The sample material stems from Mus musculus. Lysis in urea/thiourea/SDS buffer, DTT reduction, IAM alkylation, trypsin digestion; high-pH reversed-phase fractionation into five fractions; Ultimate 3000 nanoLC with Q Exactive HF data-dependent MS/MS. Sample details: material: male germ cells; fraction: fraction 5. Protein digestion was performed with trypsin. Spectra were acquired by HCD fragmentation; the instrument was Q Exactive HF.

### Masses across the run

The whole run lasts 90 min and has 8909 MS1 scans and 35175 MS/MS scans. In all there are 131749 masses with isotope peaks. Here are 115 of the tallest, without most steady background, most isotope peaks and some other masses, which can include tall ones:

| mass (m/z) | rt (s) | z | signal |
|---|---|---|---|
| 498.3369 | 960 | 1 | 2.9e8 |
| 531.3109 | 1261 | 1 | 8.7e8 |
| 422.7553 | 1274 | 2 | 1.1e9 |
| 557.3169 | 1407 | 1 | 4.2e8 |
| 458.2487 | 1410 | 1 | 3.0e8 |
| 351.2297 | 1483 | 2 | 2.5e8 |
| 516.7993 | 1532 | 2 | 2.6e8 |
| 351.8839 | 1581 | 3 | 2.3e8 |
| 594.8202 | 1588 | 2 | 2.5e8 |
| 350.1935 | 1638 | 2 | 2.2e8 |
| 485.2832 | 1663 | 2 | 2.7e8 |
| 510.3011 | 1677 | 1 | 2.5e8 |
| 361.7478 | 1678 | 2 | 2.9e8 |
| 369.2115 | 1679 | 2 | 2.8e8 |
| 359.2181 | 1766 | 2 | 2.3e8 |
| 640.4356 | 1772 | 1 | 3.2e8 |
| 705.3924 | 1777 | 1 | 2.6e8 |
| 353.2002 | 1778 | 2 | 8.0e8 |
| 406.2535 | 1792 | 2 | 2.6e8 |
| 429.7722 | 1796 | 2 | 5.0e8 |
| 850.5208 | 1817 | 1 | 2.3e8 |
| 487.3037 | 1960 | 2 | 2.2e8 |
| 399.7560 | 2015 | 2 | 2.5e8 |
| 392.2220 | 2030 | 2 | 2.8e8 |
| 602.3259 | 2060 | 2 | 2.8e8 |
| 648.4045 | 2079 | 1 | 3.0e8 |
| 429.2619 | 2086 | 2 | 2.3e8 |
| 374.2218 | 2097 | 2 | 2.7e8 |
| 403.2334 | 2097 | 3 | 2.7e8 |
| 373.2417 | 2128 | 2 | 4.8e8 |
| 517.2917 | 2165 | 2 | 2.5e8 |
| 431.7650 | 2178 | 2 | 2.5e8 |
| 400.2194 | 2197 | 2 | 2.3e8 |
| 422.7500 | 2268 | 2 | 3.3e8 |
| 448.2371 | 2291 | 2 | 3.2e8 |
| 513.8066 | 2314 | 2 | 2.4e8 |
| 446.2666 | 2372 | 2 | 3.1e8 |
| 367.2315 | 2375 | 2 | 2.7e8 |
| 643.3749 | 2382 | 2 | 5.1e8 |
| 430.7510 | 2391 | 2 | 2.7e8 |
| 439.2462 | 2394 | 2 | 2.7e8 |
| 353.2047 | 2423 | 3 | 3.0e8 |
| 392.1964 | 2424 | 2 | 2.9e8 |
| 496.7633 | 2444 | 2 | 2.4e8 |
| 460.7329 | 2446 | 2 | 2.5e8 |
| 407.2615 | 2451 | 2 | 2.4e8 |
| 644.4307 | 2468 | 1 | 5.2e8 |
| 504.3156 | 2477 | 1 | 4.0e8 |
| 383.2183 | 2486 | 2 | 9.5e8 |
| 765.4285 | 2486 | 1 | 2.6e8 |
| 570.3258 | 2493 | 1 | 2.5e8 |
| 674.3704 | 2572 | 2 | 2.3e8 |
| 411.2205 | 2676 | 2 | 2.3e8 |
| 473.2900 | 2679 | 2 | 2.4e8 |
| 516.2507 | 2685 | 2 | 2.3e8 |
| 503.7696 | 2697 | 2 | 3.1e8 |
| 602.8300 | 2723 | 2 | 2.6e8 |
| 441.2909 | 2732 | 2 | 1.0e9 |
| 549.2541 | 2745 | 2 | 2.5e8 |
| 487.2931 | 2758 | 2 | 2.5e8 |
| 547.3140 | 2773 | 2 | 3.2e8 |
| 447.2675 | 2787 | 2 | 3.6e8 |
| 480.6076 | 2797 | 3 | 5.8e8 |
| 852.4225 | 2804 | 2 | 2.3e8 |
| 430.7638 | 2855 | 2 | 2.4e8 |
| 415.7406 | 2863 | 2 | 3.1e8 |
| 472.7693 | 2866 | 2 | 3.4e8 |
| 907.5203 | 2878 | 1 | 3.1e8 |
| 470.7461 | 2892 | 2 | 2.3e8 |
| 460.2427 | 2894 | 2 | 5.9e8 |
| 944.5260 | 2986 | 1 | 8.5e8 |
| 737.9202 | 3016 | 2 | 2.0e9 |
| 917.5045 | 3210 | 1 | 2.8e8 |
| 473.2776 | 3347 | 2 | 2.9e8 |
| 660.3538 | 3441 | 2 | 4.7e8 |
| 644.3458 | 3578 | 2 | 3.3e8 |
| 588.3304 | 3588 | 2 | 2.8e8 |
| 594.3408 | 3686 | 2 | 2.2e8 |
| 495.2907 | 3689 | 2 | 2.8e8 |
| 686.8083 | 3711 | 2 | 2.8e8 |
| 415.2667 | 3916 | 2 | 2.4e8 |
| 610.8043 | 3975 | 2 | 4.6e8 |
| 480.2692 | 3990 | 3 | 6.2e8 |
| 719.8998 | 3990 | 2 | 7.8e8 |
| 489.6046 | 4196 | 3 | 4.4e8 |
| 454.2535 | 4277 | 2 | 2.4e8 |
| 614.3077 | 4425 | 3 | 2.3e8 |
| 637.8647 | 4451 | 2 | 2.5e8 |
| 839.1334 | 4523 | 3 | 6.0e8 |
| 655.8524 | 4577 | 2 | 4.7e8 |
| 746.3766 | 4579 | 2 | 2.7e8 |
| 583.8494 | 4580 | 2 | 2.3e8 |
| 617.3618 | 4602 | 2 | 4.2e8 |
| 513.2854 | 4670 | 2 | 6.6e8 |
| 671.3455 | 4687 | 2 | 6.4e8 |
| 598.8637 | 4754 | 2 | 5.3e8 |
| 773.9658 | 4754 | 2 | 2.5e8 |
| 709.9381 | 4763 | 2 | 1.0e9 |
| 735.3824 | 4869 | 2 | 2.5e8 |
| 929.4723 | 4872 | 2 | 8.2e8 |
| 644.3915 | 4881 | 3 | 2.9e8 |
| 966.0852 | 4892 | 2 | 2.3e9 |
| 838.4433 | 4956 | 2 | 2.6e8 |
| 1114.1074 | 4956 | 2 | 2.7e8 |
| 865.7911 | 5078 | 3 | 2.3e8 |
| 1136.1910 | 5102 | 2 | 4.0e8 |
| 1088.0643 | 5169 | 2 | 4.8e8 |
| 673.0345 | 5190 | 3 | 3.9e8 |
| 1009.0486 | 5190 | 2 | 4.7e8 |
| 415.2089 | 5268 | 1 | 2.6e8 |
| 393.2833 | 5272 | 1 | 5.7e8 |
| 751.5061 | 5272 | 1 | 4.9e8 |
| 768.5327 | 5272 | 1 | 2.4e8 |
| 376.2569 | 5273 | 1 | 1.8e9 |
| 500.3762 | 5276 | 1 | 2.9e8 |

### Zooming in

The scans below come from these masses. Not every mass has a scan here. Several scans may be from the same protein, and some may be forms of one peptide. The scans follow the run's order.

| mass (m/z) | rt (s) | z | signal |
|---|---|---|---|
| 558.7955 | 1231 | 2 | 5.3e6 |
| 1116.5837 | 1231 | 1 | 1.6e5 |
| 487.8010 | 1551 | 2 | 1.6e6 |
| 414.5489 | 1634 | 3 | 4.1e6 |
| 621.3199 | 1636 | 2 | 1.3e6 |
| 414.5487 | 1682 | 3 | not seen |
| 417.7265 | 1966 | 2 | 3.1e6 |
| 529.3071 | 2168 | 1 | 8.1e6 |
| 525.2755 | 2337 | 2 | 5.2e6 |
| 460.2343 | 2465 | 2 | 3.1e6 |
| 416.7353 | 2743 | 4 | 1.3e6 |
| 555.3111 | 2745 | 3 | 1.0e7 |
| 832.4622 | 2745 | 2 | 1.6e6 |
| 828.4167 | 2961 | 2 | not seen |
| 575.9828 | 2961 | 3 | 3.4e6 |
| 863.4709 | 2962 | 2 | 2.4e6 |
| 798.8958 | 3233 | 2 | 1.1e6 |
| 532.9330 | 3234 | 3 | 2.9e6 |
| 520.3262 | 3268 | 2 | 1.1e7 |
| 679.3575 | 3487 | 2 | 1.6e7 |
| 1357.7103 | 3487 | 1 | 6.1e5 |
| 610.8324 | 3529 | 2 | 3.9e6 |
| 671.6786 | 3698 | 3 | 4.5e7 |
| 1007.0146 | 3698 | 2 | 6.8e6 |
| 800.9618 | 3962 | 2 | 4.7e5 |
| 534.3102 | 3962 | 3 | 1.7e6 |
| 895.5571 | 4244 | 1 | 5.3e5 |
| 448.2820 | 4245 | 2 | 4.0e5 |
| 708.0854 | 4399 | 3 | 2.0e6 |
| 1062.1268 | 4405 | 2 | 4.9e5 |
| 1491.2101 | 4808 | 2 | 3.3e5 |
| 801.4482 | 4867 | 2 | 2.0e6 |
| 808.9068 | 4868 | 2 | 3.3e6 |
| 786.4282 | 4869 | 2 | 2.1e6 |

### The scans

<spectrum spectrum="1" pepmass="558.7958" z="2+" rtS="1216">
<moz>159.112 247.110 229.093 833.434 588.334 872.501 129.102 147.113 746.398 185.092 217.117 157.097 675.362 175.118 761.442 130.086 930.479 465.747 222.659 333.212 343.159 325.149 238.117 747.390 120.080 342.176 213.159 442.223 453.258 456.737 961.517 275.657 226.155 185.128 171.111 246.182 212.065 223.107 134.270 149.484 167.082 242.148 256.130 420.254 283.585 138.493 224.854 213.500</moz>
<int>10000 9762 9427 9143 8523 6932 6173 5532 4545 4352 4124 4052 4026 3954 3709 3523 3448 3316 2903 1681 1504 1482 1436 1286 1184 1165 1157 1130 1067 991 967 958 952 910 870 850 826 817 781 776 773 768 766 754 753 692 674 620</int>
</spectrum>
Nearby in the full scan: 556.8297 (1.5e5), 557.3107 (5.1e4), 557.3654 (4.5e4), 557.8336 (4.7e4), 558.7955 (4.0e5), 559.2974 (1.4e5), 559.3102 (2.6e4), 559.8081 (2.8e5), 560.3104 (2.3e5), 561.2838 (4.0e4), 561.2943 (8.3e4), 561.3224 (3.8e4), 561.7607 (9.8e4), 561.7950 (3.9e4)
Fragment ions:
159.112  a2+
833.434  y9+
588.334  y6+
129.102  y1-H2O+
147.113  y1+
746.398  y8+
185.092  internal PS
157.097  internal PS-CO
675.362  y7+
130.086  y1-NH3+
930.479  y10+
465.747  y10++
333.212  y3+
343.159  internal PSAS
238.117  internal PSA-H2O
442.223  b5+
456.737  y10-H2O++
246.182  y2+
167.082  internal PS-H2O
256.130  internal PSA
ID: SVPSASPGTSVK
Estimated confidence: almost certain, 99%
Next best: n/a

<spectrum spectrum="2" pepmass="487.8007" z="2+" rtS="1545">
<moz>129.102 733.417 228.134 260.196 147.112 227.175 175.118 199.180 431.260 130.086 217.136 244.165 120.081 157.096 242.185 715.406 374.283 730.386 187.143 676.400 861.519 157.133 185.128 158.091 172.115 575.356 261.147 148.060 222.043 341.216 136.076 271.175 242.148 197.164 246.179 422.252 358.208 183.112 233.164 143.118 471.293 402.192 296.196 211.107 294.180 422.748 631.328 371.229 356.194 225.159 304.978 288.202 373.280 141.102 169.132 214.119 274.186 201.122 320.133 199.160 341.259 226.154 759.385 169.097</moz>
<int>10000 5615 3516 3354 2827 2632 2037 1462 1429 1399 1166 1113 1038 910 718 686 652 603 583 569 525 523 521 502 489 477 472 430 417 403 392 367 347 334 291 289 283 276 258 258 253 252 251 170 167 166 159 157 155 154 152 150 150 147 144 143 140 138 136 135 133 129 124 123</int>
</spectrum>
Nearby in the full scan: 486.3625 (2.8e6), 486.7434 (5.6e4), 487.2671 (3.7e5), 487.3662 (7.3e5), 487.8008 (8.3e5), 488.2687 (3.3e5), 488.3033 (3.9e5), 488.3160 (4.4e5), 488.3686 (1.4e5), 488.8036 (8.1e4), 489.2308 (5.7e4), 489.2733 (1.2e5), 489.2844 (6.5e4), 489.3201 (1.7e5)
Fragment ions:
733.417  y7+
175.118  y1+
431.260  y8++
242.185  b2+
715.406  y7-H2O+
676.400  y6+
861.519  y8+
158.091  y1-NH3+
575.356  y5+
271.175  y2-NH3+
422.252  y8-H2O++
358.208  y3-NH3+
471.293  y4-NH3+
422.748  y8-NH3++
225.159  b2-NH3+
288.202  y2+
ID: IKGTSLSIR
Estimated confidence: highly likely, 95%
Next best: n/a

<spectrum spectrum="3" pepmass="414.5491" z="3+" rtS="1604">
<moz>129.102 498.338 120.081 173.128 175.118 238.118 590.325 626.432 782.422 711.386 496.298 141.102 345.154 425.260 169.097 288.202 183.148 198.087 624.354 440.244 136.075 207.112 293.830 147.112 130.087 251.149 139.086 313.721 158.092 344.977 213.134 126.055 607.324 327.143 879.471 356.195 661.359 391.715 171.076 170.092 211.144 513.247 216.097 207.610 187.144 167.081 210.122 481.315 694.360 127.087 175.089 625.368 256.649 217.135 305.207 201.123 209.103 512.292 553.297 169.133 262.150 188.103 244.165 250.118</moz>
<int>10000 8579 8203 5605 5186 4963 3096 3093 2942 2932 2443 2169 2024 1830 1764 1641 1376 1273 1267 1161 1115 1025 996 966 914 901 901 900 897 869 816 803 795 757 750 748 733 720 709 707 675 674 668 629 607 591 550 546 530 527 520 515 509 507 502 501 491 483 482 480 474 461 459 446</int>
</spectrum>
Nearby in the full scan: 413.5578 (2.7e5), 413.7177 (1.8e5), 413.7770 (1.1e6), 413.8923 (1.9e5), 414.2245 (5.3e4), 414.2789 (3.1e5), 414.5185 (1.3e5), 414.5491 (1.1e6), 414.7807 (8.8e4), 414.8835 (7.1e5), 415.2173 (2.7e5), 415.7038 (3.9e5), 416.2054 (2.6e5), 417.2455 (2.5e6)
Fragment ions:
120.081  imm. F
175.118  y1+
782.422  y7+
711.386  y6+
496.298  y4+
345.154  b3-H2O+
425.260  y3+
288.202  y2+
198.087  b2-H2O+
624.354  y5+
440.244  y8++
293.830  y8+++
158.092  y1-NH3+
213.134  y3++
607.324  y5-NH3+
879.471  y8+
356.195  y6++
391.715  y7++
513.247  b5-H2O+
216.097  b2+
694.360  y6-NH3+
188.103  a2+
ID: QSFPASQAHLR
Estimated confidence: almost certain, 99%
Next best: n/a

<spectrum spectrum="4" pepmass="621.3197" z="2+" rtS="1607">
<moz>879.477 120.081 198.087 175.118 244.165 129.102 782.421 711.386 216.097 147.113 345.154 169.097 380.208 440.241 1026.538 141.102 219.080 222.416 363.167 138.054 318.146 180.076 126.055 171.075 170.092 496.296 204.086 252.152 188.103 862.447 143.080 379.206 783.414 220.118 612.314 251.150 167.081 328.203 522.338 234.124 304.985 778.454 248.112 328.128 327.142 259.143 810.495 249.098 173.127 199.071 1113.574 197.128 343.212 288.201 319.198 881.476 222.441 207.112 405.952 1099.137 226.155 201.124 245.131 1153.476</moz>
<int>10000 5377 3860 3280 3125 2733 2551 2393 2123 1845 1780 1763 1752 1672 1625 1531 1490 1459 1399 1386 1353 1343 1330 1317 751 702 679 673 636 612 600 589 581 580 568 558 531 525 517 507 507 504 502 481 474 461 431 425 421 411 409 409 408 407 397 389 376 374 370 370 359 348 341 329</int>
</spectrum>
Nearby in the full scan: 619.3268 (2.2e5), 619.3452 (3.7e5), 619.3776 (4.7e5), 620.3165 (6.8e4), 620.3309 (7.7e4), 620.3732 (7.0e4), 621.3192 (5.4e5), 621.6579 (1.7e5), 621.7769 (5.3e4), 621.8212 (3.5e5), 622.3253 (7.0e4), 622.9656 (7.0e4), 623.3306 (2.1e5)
The same neutral mass as scan 3, at another charge and at about the same time. Shared peaks include scan 3's b2+, y1+, y2+, y4+, y6+, y7+, y8+ and y8++.
Fragment ions:
879.477  y8+
120.081  imm. F
198.087  b2-H2O+
175.118  y1+
782.421  y7+
711.386  y6+
216.097  b2+
345.154  b3-H2O+
169.097  internal PA
440.241  y8++
1026.538  y9+
141.102  internal PA-CO
363.167  b3+
496.296  y4+
188.103  a2+
862.447  y8-NH3+
612.314  prec-H2O++
251.150  internal HL
199.071  b2-NH3+
1113.574  y10+
288.201  y2+
ID: QSFPASQAHLR
Estimated confidence: almost certain, 99%
Next best: n/a

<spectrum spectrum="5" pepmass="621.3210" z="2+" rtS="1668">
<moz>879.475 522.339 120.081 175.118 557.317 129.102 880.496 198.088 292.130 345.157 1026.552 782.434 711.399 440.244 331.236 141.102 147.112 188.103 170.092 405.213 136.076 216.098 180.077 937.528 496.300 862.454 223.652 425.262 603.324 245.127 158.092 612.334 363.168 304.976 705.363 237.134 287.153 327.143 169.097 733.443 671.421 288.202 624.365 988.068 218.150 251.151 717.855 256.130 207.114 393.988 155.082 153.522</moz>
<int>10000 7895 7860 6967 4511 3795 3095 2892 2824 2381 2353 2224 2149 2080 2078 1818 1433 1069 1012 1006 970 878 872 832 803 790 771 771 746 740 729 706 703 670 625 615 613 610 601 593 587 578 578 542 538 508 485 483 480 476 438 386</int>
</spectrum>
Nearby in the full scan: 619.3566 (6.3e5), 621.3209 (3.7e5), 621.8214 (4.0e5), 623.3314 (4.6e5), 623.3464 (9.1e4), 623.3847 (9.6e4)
Same neutral mass as scan 3, at another charge. Recurring here: scan 3's y2+, y3+, y4+, y5+, y6+, y7+, y8+ and y8++.
Fragment ions:
879.475  y8+
120.081  imm. F
175.118  y1+
198.088  b2-H2O+
345.157  b3-H2O+
1026.552  y9+
782.434  y7+
711.399  y6+
440.244  y8++
141.102  internal PA-CO
188.103  a2+
216.098  b2+
496.300  y4+
862.454  y8-NH3+
425.262  y3+
245.127  internal FP
158.092  y1-NH3+
363.168  b3+
169.097  internal PA
288.202  y2+
624.365  y5+
251.151  internal HL
256.130  internal PAS
ID: QSFPASQAHLR
Estimated confidence: almost certain, 99%
Next best: n/a

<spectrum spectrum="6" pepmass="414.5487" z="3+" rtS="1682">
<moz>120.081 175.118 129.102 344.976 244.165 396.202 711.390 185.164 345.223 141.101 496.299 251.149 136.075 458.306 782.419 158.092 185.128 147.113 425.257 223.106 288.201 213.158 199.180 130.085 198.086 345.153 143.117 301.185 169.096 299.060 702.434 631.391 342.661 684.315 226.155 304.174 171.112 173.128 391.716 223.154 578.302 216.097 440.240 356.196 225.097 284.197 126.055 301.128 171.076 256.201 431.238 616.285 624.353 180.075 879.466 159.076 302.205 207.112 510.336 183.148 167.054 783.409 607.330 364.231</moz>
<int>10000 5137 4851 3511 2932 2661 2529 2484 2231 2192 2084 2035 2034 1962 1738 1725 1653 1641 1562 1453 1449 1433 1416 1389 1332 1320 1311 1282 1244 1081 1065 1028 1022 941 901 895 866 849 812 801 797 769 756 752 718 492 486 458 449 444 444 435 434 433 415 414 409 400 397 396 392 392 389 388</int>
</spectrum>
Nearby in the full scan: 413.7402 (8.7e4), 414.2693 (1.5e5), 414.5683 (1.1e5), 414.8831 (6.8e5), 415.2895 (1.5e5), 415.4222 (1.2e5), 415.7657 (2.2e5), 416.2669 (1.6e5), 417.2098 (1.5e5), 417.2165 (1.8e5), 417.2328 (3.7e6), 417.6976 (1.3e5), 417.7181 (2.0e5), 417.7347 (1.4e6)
Same neutral mass as scan 4, in a different charge state. The peaks in common include scan 4's b2+, y1+, y2+, y4+, y6+, y7+, y8+ and y8++.
Fragment ions:
120.081  imm. F
175.118  y1+
711.390  y6+
496.299  y4+
782.419  y7+
158.092  y1-NH3+
425.257  y3+
288.201  y2+
198.086  b2-H2O+
345.153  b3-H2O+
391.716  y7++
216.097  b2+
440.240  y8++
356.196  y6++
431.238  y8-H2O++
624.353  y5+
879.466  y8+
607.330  y5-NH3+
ID: QSFPASQAHLR
Estimated confidence: almost certain, 99%
Next best: n/a

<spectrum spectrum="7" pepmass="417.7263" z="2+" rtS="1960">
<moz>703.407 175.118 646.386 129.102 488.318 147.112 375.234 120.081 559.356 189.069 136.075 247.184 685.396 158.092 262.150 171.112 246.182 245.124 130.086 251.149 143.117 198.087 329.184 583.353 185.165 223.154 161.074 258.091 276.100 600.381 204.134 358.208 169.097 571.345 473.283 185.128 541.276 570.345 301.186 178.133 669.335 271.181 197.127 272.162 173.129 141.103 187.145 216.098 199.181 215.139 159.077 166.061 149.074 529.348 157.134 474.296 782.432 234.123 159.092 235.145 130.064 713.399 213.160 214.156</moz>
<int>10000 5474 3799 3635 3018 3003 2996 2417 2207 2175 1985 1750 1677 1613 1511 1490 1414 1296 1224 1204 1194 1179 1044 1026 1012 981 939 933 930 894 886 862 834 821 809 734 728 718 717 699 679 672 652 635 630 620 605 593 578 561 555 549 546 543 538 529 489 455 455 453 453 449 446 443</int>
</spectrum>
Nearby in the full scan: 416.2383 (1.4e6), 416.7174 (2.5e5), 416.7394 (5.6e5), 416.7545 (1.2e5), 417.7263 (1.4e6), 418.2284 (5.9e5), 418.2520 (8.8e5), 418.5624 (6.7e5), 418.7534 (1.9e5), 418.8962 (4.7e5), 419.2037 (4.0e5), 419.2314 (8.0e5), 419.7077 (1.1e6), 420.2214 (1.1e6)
Fragment ions:
703.407  y7+
175.118  y1+
646.386  y6+
488.318  y4+
375.234  y3+
559.356  y5+
189.069  b2+
685.396  y7-H2O+
158.092  y1-NH3+
262.150  y2+
245.124  y2-NH3+
198.087  internal GSA-H2O
161.074  a2+
258.091  b3-H2O+
276.100  b3+
358.208  y3-NH3+
185.128  internal AL
272.162  internal SAL
216.098  internal GSA
159.077  internal SA
157.134  internal AL-CO
ID: MGSALLSR
Estimated confidence: almost certain, 99%
Next best: n/a

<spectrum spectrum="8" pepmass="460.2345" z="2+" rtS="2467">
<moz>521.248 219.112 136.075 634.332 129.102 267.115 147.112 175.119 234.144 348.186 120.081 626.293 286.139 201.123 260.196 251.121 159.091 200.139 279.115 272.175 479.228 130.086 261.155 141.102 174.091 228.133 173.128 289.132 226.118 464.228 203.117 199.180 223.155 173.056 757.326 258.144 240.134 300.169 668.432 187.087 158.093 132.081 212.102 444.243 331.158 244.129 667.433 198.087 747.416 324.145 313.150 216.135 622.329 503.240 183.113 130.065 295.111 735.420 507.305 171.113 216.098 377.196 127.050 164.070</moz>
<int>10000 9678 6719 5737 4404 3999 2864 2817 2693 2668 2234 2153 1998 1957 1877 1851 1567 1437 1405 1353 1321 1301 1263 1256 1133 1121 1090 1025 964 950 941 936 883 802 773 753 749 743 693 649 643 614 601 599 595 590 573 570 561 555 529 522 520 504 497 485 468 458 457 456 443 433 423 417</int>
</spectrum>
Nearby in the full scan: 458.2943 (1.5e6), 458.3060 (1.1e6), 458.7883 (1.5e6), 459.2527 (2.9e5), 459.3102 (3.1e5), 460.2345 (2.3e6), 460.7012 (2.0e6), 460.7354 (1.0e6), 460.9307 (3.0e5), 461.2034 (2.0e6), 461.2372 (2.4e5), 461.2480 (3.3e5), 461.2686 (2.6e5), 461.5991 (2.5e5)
Fragment ions:
521.248  y5+
634.332  y6+
175.119  y1+
286.139  b3+
289.132  y2-NH3+
464.228  y4+
173.056  b2+
258.144  a3+
158.093  y1-NH3+
198.087  internal GSA-H2O
747.416  y7+
503.240  y5-H2O+
216.098  internal GSA
377.196  y3+
ID: GDILGSAMR
Estimated confidence: almost certain, 99%
Next best: n/a

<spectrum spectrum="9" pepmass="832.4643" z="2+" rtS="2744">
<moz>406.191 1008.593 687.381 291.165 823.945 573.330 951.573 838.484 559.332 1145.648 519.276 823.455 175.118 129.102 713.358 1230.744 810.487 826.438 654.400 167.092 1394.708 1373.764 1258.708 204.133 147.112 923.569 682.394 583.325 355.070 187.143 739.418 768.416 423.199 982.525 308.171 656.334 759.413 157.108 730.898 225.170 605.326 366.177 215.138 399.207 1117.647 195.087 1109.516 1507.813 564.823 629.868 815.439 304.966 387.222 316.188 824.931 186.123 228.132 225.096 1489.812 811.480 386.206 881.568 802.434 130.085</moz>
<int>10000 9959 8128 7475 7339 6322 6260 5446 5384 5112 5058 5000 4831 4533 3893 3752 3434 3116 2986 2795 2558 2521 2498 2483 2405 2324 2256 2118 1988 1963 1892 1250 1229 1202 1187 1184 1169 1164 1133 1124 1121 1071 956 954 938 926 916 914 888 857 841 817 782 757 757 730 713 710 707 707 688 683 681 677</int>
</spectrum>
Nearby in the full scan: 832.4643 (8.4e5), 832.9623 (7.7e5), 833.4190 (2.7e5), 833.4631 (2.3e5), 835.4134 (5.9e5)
Fragment ions:
406.191  y4+
1008.593  b10+
687.381  b13++
291.165  y3+
823.945  prec-NH3++
573.330  b11++
951.573  b9+
838.484  b8+
1145.648  b11+
519.276  y5+
823.455  prec-H2O++
129.102  y1-H2O+
713.358  y7+
810.487  a8+
826.438  y8+
654.400  a6+
167.092  internal GH-CO
1373.764  b13+
204.133  y2+
147.112  y1+
923.569  a9+
682.394  b6+
583.325  b5+
739.418  b7+
423.199  internal GHID
982.525  y10+
308.171  internal LGH
656.334  y6+
759.413  b15++
730.898  b14++
366.177  internal HID
1117.647  a11+
195.087  internal GH
1507.813  y15+
564.823  b11-NH3++
629.868  b12++
186.123  y2-H2O+
1489.812  y15-H2O+
130.085  y1-NH3+
ID: RVNVNVGVLGHIDSGK
Estimated confidence: almost certain, 99%
Next best: n/a

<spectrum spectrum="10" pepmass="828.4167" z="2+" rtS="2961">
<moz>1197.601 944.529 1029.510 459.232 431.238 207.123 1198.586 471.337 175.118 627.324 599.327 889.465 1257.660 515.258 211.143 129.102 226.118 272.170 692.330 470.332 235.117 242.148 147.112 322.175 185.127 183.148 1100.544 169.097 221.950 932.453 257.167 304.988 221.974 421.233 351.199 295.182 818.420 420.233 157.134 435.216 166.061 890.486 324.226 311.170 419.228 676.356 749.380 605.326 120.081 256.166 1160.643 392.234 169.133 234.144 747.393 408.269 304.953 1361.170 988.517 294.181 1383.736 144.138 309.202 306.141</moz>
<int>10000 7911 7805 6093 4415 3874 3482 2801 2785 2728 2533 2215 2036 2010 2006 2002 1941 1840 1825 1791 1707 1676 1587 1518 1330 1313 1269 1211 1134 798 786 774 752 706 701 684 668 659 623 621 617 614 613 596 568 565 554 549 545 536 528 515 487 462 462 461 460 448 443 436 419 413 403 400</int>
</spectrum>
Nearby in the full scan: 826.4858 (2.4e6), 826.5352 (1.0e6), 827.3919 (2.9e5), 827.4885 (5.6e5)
Fragment ions:
1197.601  y11+
1029.510  y9+
459.232  b4+
431.238  a4+
175.118  y1+
627.324  b6+
599.327  a6+
515.258  y9++
322.175  b3+
1100.544  y10+
932.453  y8+
294.181  a3+
ID: [Gln->pyro-Glu]-QLPHPAPPLQASC[Carbamidomethyl]TR
Estimated confidence: highly likely, 90%
Next best: n/a

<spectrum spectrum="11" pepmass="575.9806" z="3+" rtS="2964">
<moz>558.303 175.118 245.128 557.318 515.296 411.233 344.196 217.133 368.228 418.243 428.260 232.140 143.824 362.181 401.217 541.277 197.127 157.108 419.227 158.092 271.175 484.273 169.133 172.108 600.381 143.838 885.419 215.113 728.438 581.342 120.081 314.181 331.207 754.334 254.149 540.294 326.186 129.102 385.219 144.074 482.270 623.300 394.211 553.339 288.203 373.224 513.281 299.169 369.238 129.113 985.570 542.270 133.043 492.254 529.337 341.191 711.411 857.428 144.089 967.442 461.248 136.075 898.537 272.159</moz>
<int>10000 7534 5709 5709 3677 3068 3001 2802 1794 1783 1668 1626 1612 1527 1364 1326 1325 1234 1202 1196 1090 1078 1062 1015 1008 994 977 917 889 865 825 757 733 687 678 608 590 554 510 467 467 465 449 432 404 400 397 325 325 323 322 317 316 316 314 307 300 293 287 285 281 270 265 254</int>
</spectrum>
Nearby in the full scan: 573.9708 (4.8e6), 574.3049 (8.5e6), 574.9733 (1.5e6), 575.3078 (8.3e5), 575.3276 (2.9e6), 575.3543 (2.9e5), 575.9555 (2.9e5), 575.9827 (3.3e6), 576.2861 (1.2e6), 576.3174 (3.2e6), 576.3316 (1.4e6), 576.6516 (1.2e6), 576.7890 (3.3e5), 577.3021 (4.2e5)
Fragment ions:
175.118  y1+
362.181  b6-H2O++
157.108  y1-H2O+
158.092  y1-NH3+
271.175  y2-NH3+
600.381  y5+
885.419  b8+
728.438  y6+
581.342  b5+
120.081  b2-NH3++
385.219  b3+
482.270  b4+
553.339  a5+
288.203  y2+
129.113  a1+
985.570  y9+
133.043  imm. C(cam)
529.337  y4+
711.411  y6-NH3+
857.428  a8+
898.537  y8+
ID: RVEPVC[Carbamidomethyl]SGLQAQILR
Estimated confidence: almost certain, 99%
Next best: n/a
Likely interfering peptide: LANVMMGPYR [z=2] - b3+ 299.169, y4+ 492.254, y6+ 754.334, y8+ 967.442

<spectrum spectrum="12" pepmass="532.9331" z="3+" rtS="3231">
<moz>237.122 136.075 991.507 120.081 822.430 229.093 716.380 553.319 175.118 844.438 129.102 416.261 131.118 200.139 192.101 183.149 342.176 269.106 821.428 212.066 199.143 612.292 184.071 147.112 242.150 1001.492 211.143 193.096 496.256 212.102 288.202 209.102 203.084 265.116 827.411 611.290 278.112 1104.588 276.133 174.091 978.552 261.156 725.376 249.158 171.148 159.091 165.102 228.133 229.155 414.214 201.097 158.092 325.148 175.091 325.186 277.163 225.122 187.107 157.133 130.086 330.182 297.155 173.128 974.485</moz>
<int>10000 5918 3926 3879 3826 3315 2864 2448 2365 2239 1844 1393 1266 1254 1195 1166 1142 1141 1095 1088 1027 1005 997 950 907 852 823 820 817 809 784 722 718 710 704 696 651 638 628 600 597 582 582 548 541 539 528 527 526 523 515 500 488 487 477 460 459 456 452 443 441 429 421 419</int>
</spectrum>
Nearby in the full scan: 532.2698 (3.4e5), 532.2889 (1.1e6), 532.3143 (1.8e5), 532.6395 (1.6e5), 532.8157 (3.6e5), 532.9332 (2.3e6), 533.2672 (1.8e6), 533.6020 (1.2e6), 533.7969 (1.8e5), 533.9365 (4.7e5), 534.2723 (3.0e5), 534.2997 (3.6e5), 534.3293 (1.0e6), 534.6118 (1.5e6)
Fragment ions:
237.122  a2+
136.075  imm. Y
991.507  y7+
120.081  imm. F
229.093  internal NN
716.380  y5+
553.319  y4+
175.118  y1+
844.438  y6+
416.261  y3+
200.139  internal NI-CO
342.176  internal NNI
242.150  internal QL
496.256  y7++
288.202  y2+
265.116  b2+
827.411  y6-NH3+
278.112  internal YN
1104.588  y8+
276.133  internal FQ
228.133  internal NI
414.214  y6-NH3++
201.097  internal NN-CO
158.092  y1-NH3+
277.163  y4++
974.485  y7-NH3+
ID: TYNNIFQYHQLR
Estimated confidence: almost certain, 99%
Next best: n/a

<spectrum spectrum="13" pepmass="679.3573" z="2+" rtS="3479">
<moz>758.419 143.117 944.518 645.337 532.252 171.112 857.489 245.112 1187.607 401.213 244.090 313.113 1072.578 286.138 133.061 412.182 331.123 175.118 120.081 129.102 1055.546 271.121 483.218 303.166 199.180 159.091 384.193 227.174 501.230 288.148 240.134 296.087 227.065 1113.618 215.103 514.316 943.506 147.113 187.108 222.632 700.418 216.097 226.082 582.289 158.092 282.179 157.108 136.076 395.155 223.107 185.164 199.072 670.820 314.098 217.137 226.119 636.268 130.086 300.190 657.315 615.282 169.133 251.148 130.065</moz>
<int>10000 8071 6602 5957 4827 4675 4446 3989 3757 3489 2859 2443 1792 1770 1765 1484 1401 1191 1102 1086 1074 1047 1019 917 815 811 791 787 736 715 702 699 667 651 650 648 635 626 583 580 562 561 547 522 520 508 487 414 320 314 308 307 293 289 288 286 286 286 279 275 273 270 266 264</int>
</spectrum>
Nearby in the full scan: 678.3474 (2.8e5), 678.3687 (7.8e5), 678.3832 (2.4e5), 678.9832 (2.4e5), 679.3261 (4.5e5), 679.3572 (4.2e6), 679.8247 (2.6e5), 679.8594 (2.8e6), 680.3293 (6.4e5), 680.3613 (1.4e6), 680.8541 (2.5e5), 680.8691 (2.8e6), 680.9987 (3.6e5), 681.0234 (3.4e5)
Fragment ions:
758.419  y6+
143.117  a2+
944.518  y8+
645.337  y5+
532.252  y4+
171.112  b2+
857.489  y7+
245.112  y2+
1187.607  y10+
401.213  y3+
244.090  internal DQ
313.113  internal DQS-H2O
1072.578  y9+
286.138  b3+
331.123  internal DQS
1055.546  y9-NH3+
483.218  b5-H2O+
199.180  internal LL-CO
227.174  internal LL
501.230  b5+
288.148  internal MR
215.103  internal VD
514.316  internal LLMR
187.108  internal SV
216.097  internal QS
582.289  b6-H2O+
282.179  internal SVL-H2O
300.190  internal SVL
ID: AVDQSVLLMRPE
Estimated confidence: almost certain, 99%
Next best: n/a

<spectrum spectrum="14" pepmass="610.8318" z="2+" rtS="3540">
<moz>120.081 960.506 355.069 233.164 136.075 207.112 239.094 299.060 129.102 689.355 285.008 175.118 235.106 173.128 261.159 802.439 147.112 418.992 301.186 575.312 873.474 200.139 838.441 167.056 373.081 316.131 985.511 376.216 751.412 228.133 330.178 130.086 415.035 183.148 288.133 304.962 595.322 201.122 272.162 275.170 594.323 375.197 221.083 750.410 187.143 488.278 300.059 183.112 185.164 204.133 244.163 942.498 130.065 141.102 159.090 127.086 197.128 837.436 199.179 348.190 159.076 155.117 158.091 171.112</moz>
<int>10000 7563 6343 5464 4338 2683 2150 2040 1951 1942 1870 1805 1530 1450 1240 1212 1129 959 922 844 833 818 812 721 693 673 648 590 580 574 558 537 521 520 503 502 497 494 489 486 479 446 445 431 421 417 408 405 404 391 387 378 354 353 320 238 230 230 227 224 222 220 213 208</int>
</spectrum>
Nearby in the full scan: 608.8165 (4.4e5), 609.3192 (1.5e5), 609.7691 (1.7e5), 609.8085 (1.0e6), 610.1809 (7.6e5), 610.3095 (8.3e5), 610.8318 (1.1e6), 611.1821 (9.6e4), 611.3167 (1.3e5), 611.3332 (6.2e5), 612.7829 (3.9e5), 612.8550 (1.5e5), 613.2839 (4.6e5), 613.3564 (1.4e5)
Fragment ions:
120.081  imm. F
960.506  y9+
233.164  a2+
689.355  y6+
175.118  y1+
173.128  internal IS-CO
261.159  b2+
802.439  y7+
575.312  y5+
873.474  y8+
200.139  internal LN-CO
228.133  internal LN
330.178  b3-H2O+
201.122  internal IS
375.197  y3+
488.278  y4+
183.112  internal IS-H2O
942.498  y9-H2O+
348.190  b3+
159.076  internal SA
158.091  y1-NH3+
ID: FISALNSIAER
Estimated confidence: almost certain, 99%
Next best: n/a

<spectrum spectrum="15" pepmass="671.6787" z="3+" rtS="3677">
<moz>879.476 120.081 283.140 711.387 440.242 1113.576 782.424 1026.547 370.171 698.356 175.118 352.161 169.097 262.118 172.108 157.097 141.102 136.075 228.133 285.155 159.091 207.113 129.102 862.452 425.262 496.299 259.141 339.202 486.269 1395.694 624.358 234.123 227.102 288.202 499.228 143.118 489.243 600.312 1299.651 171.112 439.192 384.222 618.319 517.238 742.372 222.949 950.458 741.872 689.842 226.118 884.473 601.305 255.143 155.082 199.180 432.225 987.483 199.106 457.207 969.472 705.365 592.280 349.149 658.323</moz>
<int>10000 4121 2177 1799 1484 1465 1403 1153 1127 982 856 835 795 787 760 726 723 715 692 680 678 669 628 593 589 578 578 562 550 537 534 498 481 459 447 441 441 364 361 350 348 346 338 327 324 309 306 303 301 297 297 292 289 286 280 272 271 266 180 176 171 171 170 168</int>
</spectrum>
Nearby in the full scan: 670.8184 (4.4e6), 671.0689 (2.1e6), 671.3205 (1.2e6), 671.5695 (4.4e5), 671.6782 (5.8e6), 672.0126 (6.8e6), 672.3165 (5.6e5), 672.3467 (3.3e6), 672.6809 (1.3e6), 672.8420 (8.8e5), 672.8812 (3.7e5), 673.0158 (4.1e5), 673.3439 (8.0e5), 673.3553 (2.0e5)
Relative to scan 5, this peptide measures about 771.39 Da heavier. Recurring here: scan 5's y3+, y4+, y5+, y6+, y7+, y8+, y8++ and y9+. Moved by the same mass: that scan's b2+ to 987.483 (b10+ here).
Fragment ions:
879.476  y8+
120.081  imm. F
283.140  internal PGQ
711.387  y6+
440.242  y8++
1113.576  y10+
782.424  y7+
1026.547  y9+
370.171  internal SPGQ
698.356  y13++
175.118  y1+
169.097  internal PA
262.118  internal NF
157.097  b2+
141.102  internal PA-CO
228.133  internal LN
285.155  internal GLN
129.102  a2+
862.452  y8-NH3+
425.262  y3+
496.299  y4+
624.358  y5+
234.123  internal NF-CO
288.202  y2+
143.118  internal GL-CO
600.312  b6-H2O+
171.112  internal GL
384.222  b4+
618.319  b6+
517.238  internal PGQSF
742.372  y14++ iso1
741.872  y14++
689.842  y13-NH3++
155.082  internal PG
432.225  internal GLNF
987.483  b10+
969.472  b10-H2O+
592.280  internal PASQAH
349.149  internal NFS
ID: VGLNFSPGQSFPASQAHLR
Estimated confidence: almost certain, 99%
Next best: n/a

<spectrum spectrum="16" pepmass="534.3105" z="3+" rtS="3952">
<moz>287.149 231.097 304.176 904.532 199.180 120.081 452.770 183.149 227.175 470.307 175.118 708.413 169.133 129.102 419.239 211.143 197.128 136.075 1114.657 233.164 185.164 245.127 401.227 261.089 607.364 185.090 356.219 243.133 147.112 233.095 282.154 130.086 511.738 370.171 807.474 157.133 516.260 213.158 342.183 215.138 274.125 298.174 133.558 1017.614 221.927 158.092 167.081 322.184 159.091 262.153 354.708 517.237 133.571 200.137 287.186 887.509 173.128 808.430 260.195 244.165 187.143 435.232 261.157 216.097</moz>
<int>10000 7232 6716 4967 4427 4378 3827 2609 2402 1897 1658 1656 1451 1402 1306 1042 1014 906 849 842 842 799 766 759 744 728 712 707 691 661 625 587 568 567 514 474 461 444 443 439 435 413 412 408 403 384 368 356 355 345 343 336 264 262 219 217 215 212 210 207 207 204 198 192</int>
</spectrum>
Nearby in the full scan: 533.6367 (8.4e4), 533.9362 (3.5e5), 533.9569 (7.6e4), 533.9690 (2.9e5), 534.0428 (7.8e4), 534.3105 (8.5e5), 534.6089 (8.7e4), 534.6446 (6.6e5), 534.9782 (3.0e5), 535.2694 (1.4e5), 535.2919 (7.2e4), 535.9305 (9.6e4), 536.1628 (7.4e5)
Fragment ions:
904.532  y8+
199.180  a2+
452.770  y8++
227.175  b2+
470.307  y4+
175.118  y1+
708.413  y6+
607.364  y5+
356.219  b3+
807.474  y7+
342.183  internal MPL
298.174  internal PVT
1017.614  y9+
158.092  y1-NH3+
354.708  y6++
887.509  y8-NH3+
435.232  internal PVTH
ID: LLEMPLPVTHPVVR
Estimated confidence: almost certain, 99%
Next best: n/a

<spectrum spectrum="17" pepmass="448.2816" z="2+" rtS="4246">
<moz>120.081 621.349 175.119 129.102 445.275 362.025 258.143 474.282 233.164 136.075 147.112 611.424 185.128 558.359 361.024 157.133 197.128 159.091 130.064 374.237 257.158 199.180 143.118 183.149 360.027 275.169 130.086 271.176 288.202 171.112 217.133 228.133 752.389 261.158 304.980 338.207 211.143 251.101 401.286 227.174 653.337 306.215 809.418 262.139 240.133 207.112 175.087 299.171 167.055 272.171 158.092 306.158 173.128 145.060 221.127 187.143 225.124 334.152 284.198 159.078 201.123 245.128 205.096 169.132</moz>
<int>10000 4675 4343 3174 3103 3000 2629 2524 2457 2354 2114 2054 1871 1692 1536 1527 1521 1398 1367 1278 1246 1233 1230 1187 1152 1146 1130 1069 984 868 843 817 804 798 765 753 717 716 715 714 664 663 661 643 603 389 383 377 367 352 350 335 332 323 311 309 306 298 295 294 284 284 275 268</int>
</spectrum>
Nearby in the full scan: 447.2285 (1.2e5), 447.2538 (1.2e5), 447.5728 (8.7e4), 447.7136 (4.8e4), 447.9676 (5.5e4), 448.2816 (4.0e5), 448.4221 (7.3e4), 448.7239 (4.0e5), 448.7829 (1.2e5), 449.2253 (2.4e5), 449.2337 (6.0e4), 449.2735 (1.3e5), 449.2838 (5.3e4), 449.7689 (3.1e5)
Fragment ions:
129.102  y1-H2O+
445.275  y4+
258.143  y2-NH3+
147.112  y1+
558.359  y5+
197.128  a2+
374.237  y3+
257.158  y2-H2O+
275.169  y2+
130.086  y1-NH3+
271.176  y5-NH3++
338.207  b3+
207.112  b2-H2O+
299.171  internal AVQ
225.124  b2+
284.198  internal LAV
ID: [Gln->pyro-Glu]-QLLLAVQK
Estimated confidence: almost certain, 99%
Next best: n/a

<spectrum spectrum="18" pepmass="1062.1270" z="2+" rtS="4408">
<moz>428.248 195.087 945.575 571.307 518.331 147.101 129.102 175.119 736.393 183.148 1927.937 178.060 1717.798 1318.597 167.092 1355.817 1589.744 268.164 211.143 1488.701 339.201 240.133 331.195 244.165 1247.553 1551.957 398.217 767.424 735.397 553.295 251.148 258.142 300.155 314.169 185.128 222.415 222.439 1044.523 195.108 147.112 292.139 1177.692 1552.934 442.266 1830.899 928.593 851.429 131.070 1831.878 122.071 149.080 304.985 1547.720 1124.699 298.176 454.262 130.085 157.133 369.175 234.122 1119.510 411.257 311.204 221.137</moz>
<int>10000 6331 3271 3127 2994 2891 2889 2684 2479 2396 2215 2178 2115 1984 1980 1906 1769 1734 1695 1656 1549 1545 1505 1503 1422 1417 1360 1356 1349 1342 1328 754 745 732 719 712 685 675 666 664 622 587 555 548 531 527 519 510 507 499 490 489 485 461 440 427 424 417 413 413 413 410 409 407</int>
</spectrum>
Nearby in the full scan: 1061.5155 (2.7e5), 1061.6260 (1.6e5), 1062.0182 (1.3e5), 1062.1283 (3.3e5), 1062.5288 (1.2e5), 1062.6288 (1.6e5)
Fragment ions:
428.248  y4+
945.575  y9+
571.307  b5+
518.331  internal PPPLI
129.102  y1-H2O+
1355.817  y13+
331.195  y3+
1551.957  y15+
767.424  b7+
553.295  b5-H2O+
314.169  b3+
185.128  b2+
147.112  y1+
1177.692  b11+
442.266  b4+
298.176  internal PSI
454.262  internal KEPV
130.085  y1-NH3+
157.133  a2+
411.257  internal PSIL
ID: ALEKEPVPSILPPPLIPPSK selected as M+1
Estimated confidence: highly likely, 90%
Next best: n/a

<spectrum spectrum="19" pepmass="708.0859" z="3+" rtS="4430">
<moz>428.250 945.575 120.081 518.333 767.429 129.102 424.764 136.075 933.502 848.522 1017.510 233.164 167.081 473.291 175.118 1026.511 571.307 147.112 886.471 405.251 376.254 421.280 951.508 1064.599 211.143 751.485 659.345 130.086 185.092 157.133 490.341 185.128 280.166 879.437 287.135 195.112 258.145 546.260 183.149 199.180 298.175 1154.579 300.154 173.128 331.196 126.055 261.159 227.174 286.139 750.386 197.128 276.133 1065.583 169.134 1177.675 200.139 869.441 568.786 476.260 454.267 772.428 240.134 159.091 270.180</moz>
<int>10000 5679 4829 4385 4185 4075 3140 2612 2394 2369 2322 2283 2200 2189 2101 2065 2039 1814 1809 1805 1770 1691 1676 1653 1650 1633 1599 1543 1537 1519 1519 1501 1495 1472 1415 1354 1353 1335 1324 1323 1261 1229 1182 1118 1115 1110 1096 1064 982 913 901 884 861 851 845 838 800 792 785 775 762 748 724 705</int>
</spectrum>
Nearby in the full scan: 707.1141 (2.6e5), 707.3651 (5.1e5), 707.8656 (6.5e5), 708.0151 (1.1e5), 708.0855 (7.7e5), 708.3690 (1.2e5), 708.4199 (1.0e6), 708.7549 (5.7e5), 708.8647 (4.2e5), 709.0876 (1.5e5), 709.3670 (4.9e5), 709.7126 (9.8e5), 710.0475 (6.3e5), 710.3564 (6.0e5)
Fragment ions:
428.250  y4+
945.575  y9+
518.333  internal PPPLI
767.429  b7+
129.102  y1-H2O+
424.764  y8++
933.502  b9-H2O+
848.522  y8+
473.291  y9++
571.307  b5+
147.112  y1+
405.251  internal LPPP
421.280  internal ILPP
951.508  b9+
1064.599  b10+
130.086  y1-NH3+
157.133  a2+
185.128  b2+
280.166  internal PSI-H2O
298.175  internal PSI
331.196  y3+
1177.675  b11+
476.260  b9++
454.267  internal KEPV
ID: ALEKEPVPSILPPPLIPPSK
Estimated confidence: almost certain, 99%
Next best: n/a

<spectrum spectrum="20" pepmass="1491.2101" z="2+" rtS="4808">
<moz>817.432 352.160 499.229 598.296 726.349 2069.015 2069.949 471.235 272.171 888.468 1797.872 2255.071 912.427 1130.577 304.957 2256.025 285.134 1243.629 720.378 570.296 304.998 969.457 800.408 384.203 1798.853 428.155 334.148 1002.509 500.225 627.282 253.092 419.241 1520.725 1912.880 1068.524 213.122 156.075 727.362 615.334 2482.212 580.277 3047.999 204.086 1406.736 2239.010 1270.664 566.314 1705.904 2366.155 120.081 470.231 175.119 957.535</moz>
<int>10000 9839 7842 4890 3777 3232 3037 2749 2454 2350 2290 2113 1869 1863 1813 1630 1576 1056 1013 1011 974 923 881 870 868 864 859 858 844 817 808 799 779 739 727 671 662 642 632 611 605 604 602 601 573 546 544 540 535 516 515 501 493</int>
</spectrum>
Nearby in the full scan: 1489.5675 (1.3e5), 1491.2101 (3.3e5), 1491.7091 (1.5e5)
Fragment ions:
817.432  y7+
352.160  b3+
499.229  b4+
598.296  b5+
726.349  b6+
2069.015  y18+
471.235  a4+
272.171  y2+
888.468  y8+
1797.872  y15+
2255.071  y19+
912.427  b7+
1130.577  y10+
285.134  internal HF
720.378  y6+
969.457  b8+
800.408  y7-NH3+
384.203  internal HFV
334.148  b3-H2O+
1002.509  y9+
253.092  internal DH
419.241  y3+
1912.880  y16+
1068.524  b9+
2482.212  y21+
580.277  b5-H2O+
1406.736  y12+
566.314  y4+
120.081  imm. F
175.119  y1+
ID: VDHFVQWGVDNYNYLQNAPPGFFPR selected as M+1
Estimated confidence: almost certain, 99%
Next best: n/a

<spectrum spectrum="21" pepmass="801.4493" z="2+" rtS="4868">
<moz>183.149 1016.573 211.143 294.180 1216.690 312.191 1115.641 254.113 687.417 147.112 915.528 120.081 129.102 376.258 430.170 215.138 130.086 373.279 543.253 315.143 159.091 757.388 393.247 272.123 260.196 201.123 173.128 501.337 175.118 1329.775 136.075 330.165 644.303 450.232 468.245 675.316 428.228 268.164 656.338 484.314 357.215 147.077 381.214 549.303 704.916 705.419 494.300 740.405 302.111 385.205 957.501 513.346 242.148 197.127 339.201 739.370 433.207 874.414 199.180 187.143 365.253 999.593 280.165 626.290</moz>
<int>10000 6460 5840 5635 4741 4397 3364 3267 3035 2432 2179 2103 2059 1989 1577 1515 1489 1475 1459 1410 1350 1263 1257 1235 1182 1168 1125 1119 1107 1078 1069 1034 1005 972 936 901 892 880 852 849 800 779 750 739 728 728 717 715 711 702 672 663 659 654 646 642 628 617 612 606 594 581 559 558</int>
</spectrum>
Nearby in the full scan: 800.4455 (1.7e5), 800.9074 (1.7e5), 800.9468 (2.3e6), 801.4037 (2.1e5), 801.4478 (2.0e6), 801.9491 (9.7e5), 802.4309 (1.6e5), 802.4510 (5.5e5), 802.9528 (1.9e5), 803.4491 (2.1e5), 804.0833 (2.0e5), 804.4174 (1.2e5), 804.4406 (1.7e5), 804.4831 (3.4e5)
Fragment ions:
1016.573  y8+
294.180  internal PLT-H2O
1216.690  y10+
312.191  internal PLT
1115.641  y9+
254.113  b3-H2O+
687.417  y5+
147.112  y1+
915.528  y7+
129.102  y1-H2O+
430.170  internal DWQ
130.086  y1-NH3+
373.279  y3+
543.253  internal LDWQ
159.091  imm. W
272.123  b3+
260.196  y2+
501.337  y4+
1329.775  y11+
330.165  internal TLD
468.245  b5-H2O+
428.228  internal WQL
484.314  y4-NH3+
147.077  a2+
704.916  y12-H2O++
705.419  y12-H2O++ iso1
385.205  b4+
ID: SSPLTVTLDWQLIK selected as M+1
Estimated confidence: almost certain, 99%
Next best: n/a

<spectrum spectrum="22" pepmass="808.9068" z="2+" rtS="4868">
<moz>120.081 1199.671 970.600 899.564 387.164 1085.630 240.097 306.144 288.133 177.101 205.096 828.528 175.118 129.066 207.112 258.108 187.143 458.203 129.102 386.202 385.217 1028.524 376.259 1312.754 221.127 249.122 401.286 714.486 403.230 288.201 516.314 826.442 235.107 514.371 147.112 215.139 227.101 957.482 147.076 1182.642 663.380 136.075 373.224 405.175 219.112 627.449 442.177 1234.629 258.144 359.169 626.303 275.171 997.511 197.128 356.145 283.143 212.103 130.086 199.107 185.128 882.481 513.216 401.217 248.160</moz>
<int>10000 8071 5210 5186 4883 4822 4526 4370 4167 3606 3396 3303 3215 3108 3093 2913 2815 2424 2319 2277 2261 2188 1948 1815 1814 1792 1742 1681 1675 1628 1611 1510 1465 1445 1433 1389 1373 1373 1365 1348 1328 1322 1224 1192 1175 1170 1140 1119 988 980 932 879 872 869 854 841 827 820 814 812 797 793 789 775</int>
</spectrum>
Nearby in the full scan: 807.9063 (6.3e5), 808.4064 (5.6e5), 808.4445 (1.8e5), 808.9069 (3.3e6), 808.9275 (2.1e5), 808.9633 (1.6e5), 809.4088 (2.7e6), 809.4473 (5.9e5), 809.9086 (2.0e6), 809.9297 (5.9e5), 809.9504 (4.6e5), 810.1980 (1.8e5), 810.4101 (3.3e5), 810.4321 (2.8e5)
Fragment ions:
120.081  imm. F
387.164  b3-H2O+
240.097  b2-H2O+
258.108  b2+
458.203  b4-H2O+
129.102  y1-H2O+
386.202  y3-NH3+
385.217  y3-H2O+
1028.524  y8+
403.230  y3+
516.314  y4+
826.442  y6+
147.112  y1+
957.482  y7+
663.380  y5+
136.075  imm. Y
405.175  b3+
442.177  internal MYF
258.144  y2-NH3+
275.171  y2+
130.086  y1-NH3+
513.216  internal AMYF
ID: EQFALAMYFIQQK
Estimated confidence: almost certain, 99%
Next best: n/a

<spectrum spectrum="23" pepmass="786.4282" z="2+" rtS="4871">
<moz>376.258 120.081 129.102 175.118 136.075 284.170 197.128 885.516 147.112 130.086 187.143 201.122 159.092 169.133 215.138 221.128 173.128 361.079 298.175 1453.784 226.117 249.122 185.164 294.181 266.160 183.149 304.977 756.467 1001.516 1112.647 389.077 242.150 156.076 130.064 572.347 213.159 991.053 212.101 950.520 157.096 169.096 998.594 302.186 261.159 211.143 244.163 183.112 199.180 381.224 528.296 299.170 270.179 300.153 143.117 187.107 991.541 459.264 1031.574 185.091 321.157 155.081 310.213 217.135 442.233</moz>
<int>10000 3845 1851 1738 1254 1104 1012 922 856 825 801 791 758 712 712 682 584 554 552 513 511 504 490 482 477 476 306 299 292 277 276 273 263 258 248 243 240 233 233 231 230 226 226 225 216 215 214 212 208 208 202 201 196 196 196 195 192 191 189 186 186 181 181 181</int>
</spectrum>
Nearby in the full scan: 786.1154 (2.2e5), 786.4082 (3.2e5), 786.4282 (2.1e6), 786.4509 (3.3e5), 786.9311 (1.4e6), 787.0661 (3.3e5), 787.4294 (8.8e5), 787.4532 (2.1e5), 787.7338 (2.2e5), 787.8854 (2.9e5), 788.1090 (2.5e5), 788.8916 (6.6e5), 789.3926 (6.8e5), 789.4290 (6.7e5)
Fragment ions:
175.118  y1+
885.516  y8+
201.122  b2+
173.128  a2+
756.467  y7+
1112.647  y10+
572.347  y5+
998.594  y9+
183.112  b2-H2O+
459.264  y4+
442.233  y4-NH3+
ID: ISMQNLEALLVANR
Estimated confidence: highly likely, 90%
Next best: n/a

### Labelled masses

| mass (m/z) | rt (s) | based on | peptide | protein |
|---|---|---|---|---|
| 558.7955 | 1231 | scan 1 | SVPSASPGTSVK | Dync1li2 |
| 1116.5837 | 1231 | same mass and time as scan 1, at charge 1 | SVPSASPGTSVK | Dync1li2 |
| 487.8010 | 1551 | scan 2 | IKGTSLSIR | A2M of Bos taurus, a contaminant |
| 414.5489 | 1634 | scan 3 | QSFPASQAHLR | A2M of Bos taurus, a contaminant |
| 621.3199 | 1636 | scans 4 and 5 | QSFPASQAHLR | A2M of Bos taurus, a contaminant |
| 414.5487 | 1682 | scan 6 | QSFPASQAHLR | A2M of Bos taurus, a contaminant |
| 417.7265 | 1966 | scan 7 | MGSALLSR | Mcm8 |
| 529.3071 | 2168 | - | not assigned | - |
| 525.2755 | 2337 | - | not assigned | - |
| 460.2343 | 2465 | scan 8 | GDILGSAMR | A2M of Bos taurus, a contaminant |
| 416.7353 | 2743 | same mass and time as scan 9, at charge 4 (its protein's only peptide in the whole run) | RVNVNVGVLGHIDSGK | Eefsec (rests on one peptide) |
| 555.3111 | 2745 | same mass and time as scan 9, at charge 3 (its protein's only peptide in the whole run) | RVNVNVGVLGHIDSGK | Eefsec (rests on one peptide) |
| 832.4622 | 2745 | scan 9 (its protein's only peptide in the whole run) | RVNVNVGVLGHIDSGK | Eefsec (rests on one peptide) |
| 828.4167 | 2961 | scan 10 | [Gln->pyro-Glu]-QLPHPAPPLQASC[Carbamidomethyl]TR | Cecr2 |
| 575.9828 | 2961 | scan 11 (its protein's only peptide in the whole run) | RVEPVC[Carbamidomethyl]SGLQAQILR | Chchd6 (rests on one peptide) |
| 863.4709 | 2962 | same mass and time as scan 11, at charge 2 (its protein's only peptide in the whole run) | RVEPVC[Carbamidomethyl]SGLQAQILR | Chchd6 (rests on one peptide) |
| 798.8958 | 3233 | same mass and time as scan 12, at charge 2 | TYNNIFQYHQLR | Mcm8 |
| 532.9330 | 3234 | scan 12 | TYNNIFQYHQLR | Mcm8 |
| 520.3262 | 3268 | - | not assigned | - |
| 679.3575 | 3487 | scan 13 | AVDQSVLLMRPE | A2M of Bos taurus, a contaminant |
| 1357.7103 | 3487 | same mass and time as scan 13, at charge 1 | AVDQSVLLMRPE | A2M of Bos taurus, a contaminant |
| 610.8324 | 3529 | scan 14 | FISALNSIAER | Mcm8 |
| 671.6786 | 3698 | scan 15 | VGLNFSPGQSFPASQAHLR | A2M of Bos taurus, a contaminant |
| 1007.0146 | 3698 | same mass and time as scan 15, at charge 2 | VGLNFSPGQSFPASQAHLR | A2M of Bos taurus, a contaminant |
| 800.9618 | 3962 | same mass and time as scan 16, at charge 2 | LLEMPLPVTHPVVR | A2M of Bos taurus, a contaminant |
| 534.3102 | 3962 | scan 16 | LLEMPLPVTHPVVR | A2M of Bos taurus, a contaminant |
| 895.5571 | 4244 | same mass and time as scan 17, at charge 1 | [Gln->pyro-Glu]-QLLLAVQK | Cecr2 |
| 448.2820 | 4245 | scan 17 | [Gln->pyro-Glu]-QLLLAVQK | Cecr2 |
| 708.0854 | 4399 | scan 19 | ALEKEPVPSILPPPLIPPSK | Eps15l1 |
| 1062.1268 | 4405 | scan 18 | ALEKEPVPSILPPPLIPPSK selected as M+1 | Eps15l1 |
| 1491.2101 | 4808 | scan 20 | VDHFVQWGVDNYNYLQNAPPGFFPR selected as M+1 | Apoo |
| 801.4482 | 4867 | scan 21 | SSPLTVTLDWQLIK selected as M+1 | Mcm8 |
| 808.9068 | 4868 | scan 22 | EQFALAMYFIQQK | Eps15l1 |
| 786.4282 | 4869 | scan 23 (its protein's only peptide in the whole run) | ISMQNLEALLVANR | Tsga10 (rests on one peptide) |

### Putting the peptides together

- Scans 2, 3, 4, 5, 6, 8, 13, 15 and 16: 6 peptides of Alpha-2-macroglobulin (A2M, Q7SIH1, Bos taurus), a common contaminant. These scans cover residues 414-422, 568-586, 599-610, 989-997 and 1146-1159 of its 1510 residues.
- Scans 7, 12, 14 and 21: 4 peptides of DNA helicase MCM8 (Mcm8, Q9CWV1). These scans cover residues 272-285, 572-579 and 772-794 of its 833 residues.
- Scans 10 and 17: 2 peptides of Chromatin remodeling regulator CECR2 (Cecr2, E9Q2Z1). These scans cover residues 339-346 and 966-980 of its 1453 residues.
- Scans 18, 19 and 22: 2 peptides of Epidermal growth factor receptor substrate 15-like 1 (Eps15l1, Q60902). These scans cover residues 194-213 and 329-341 of its 907 residues.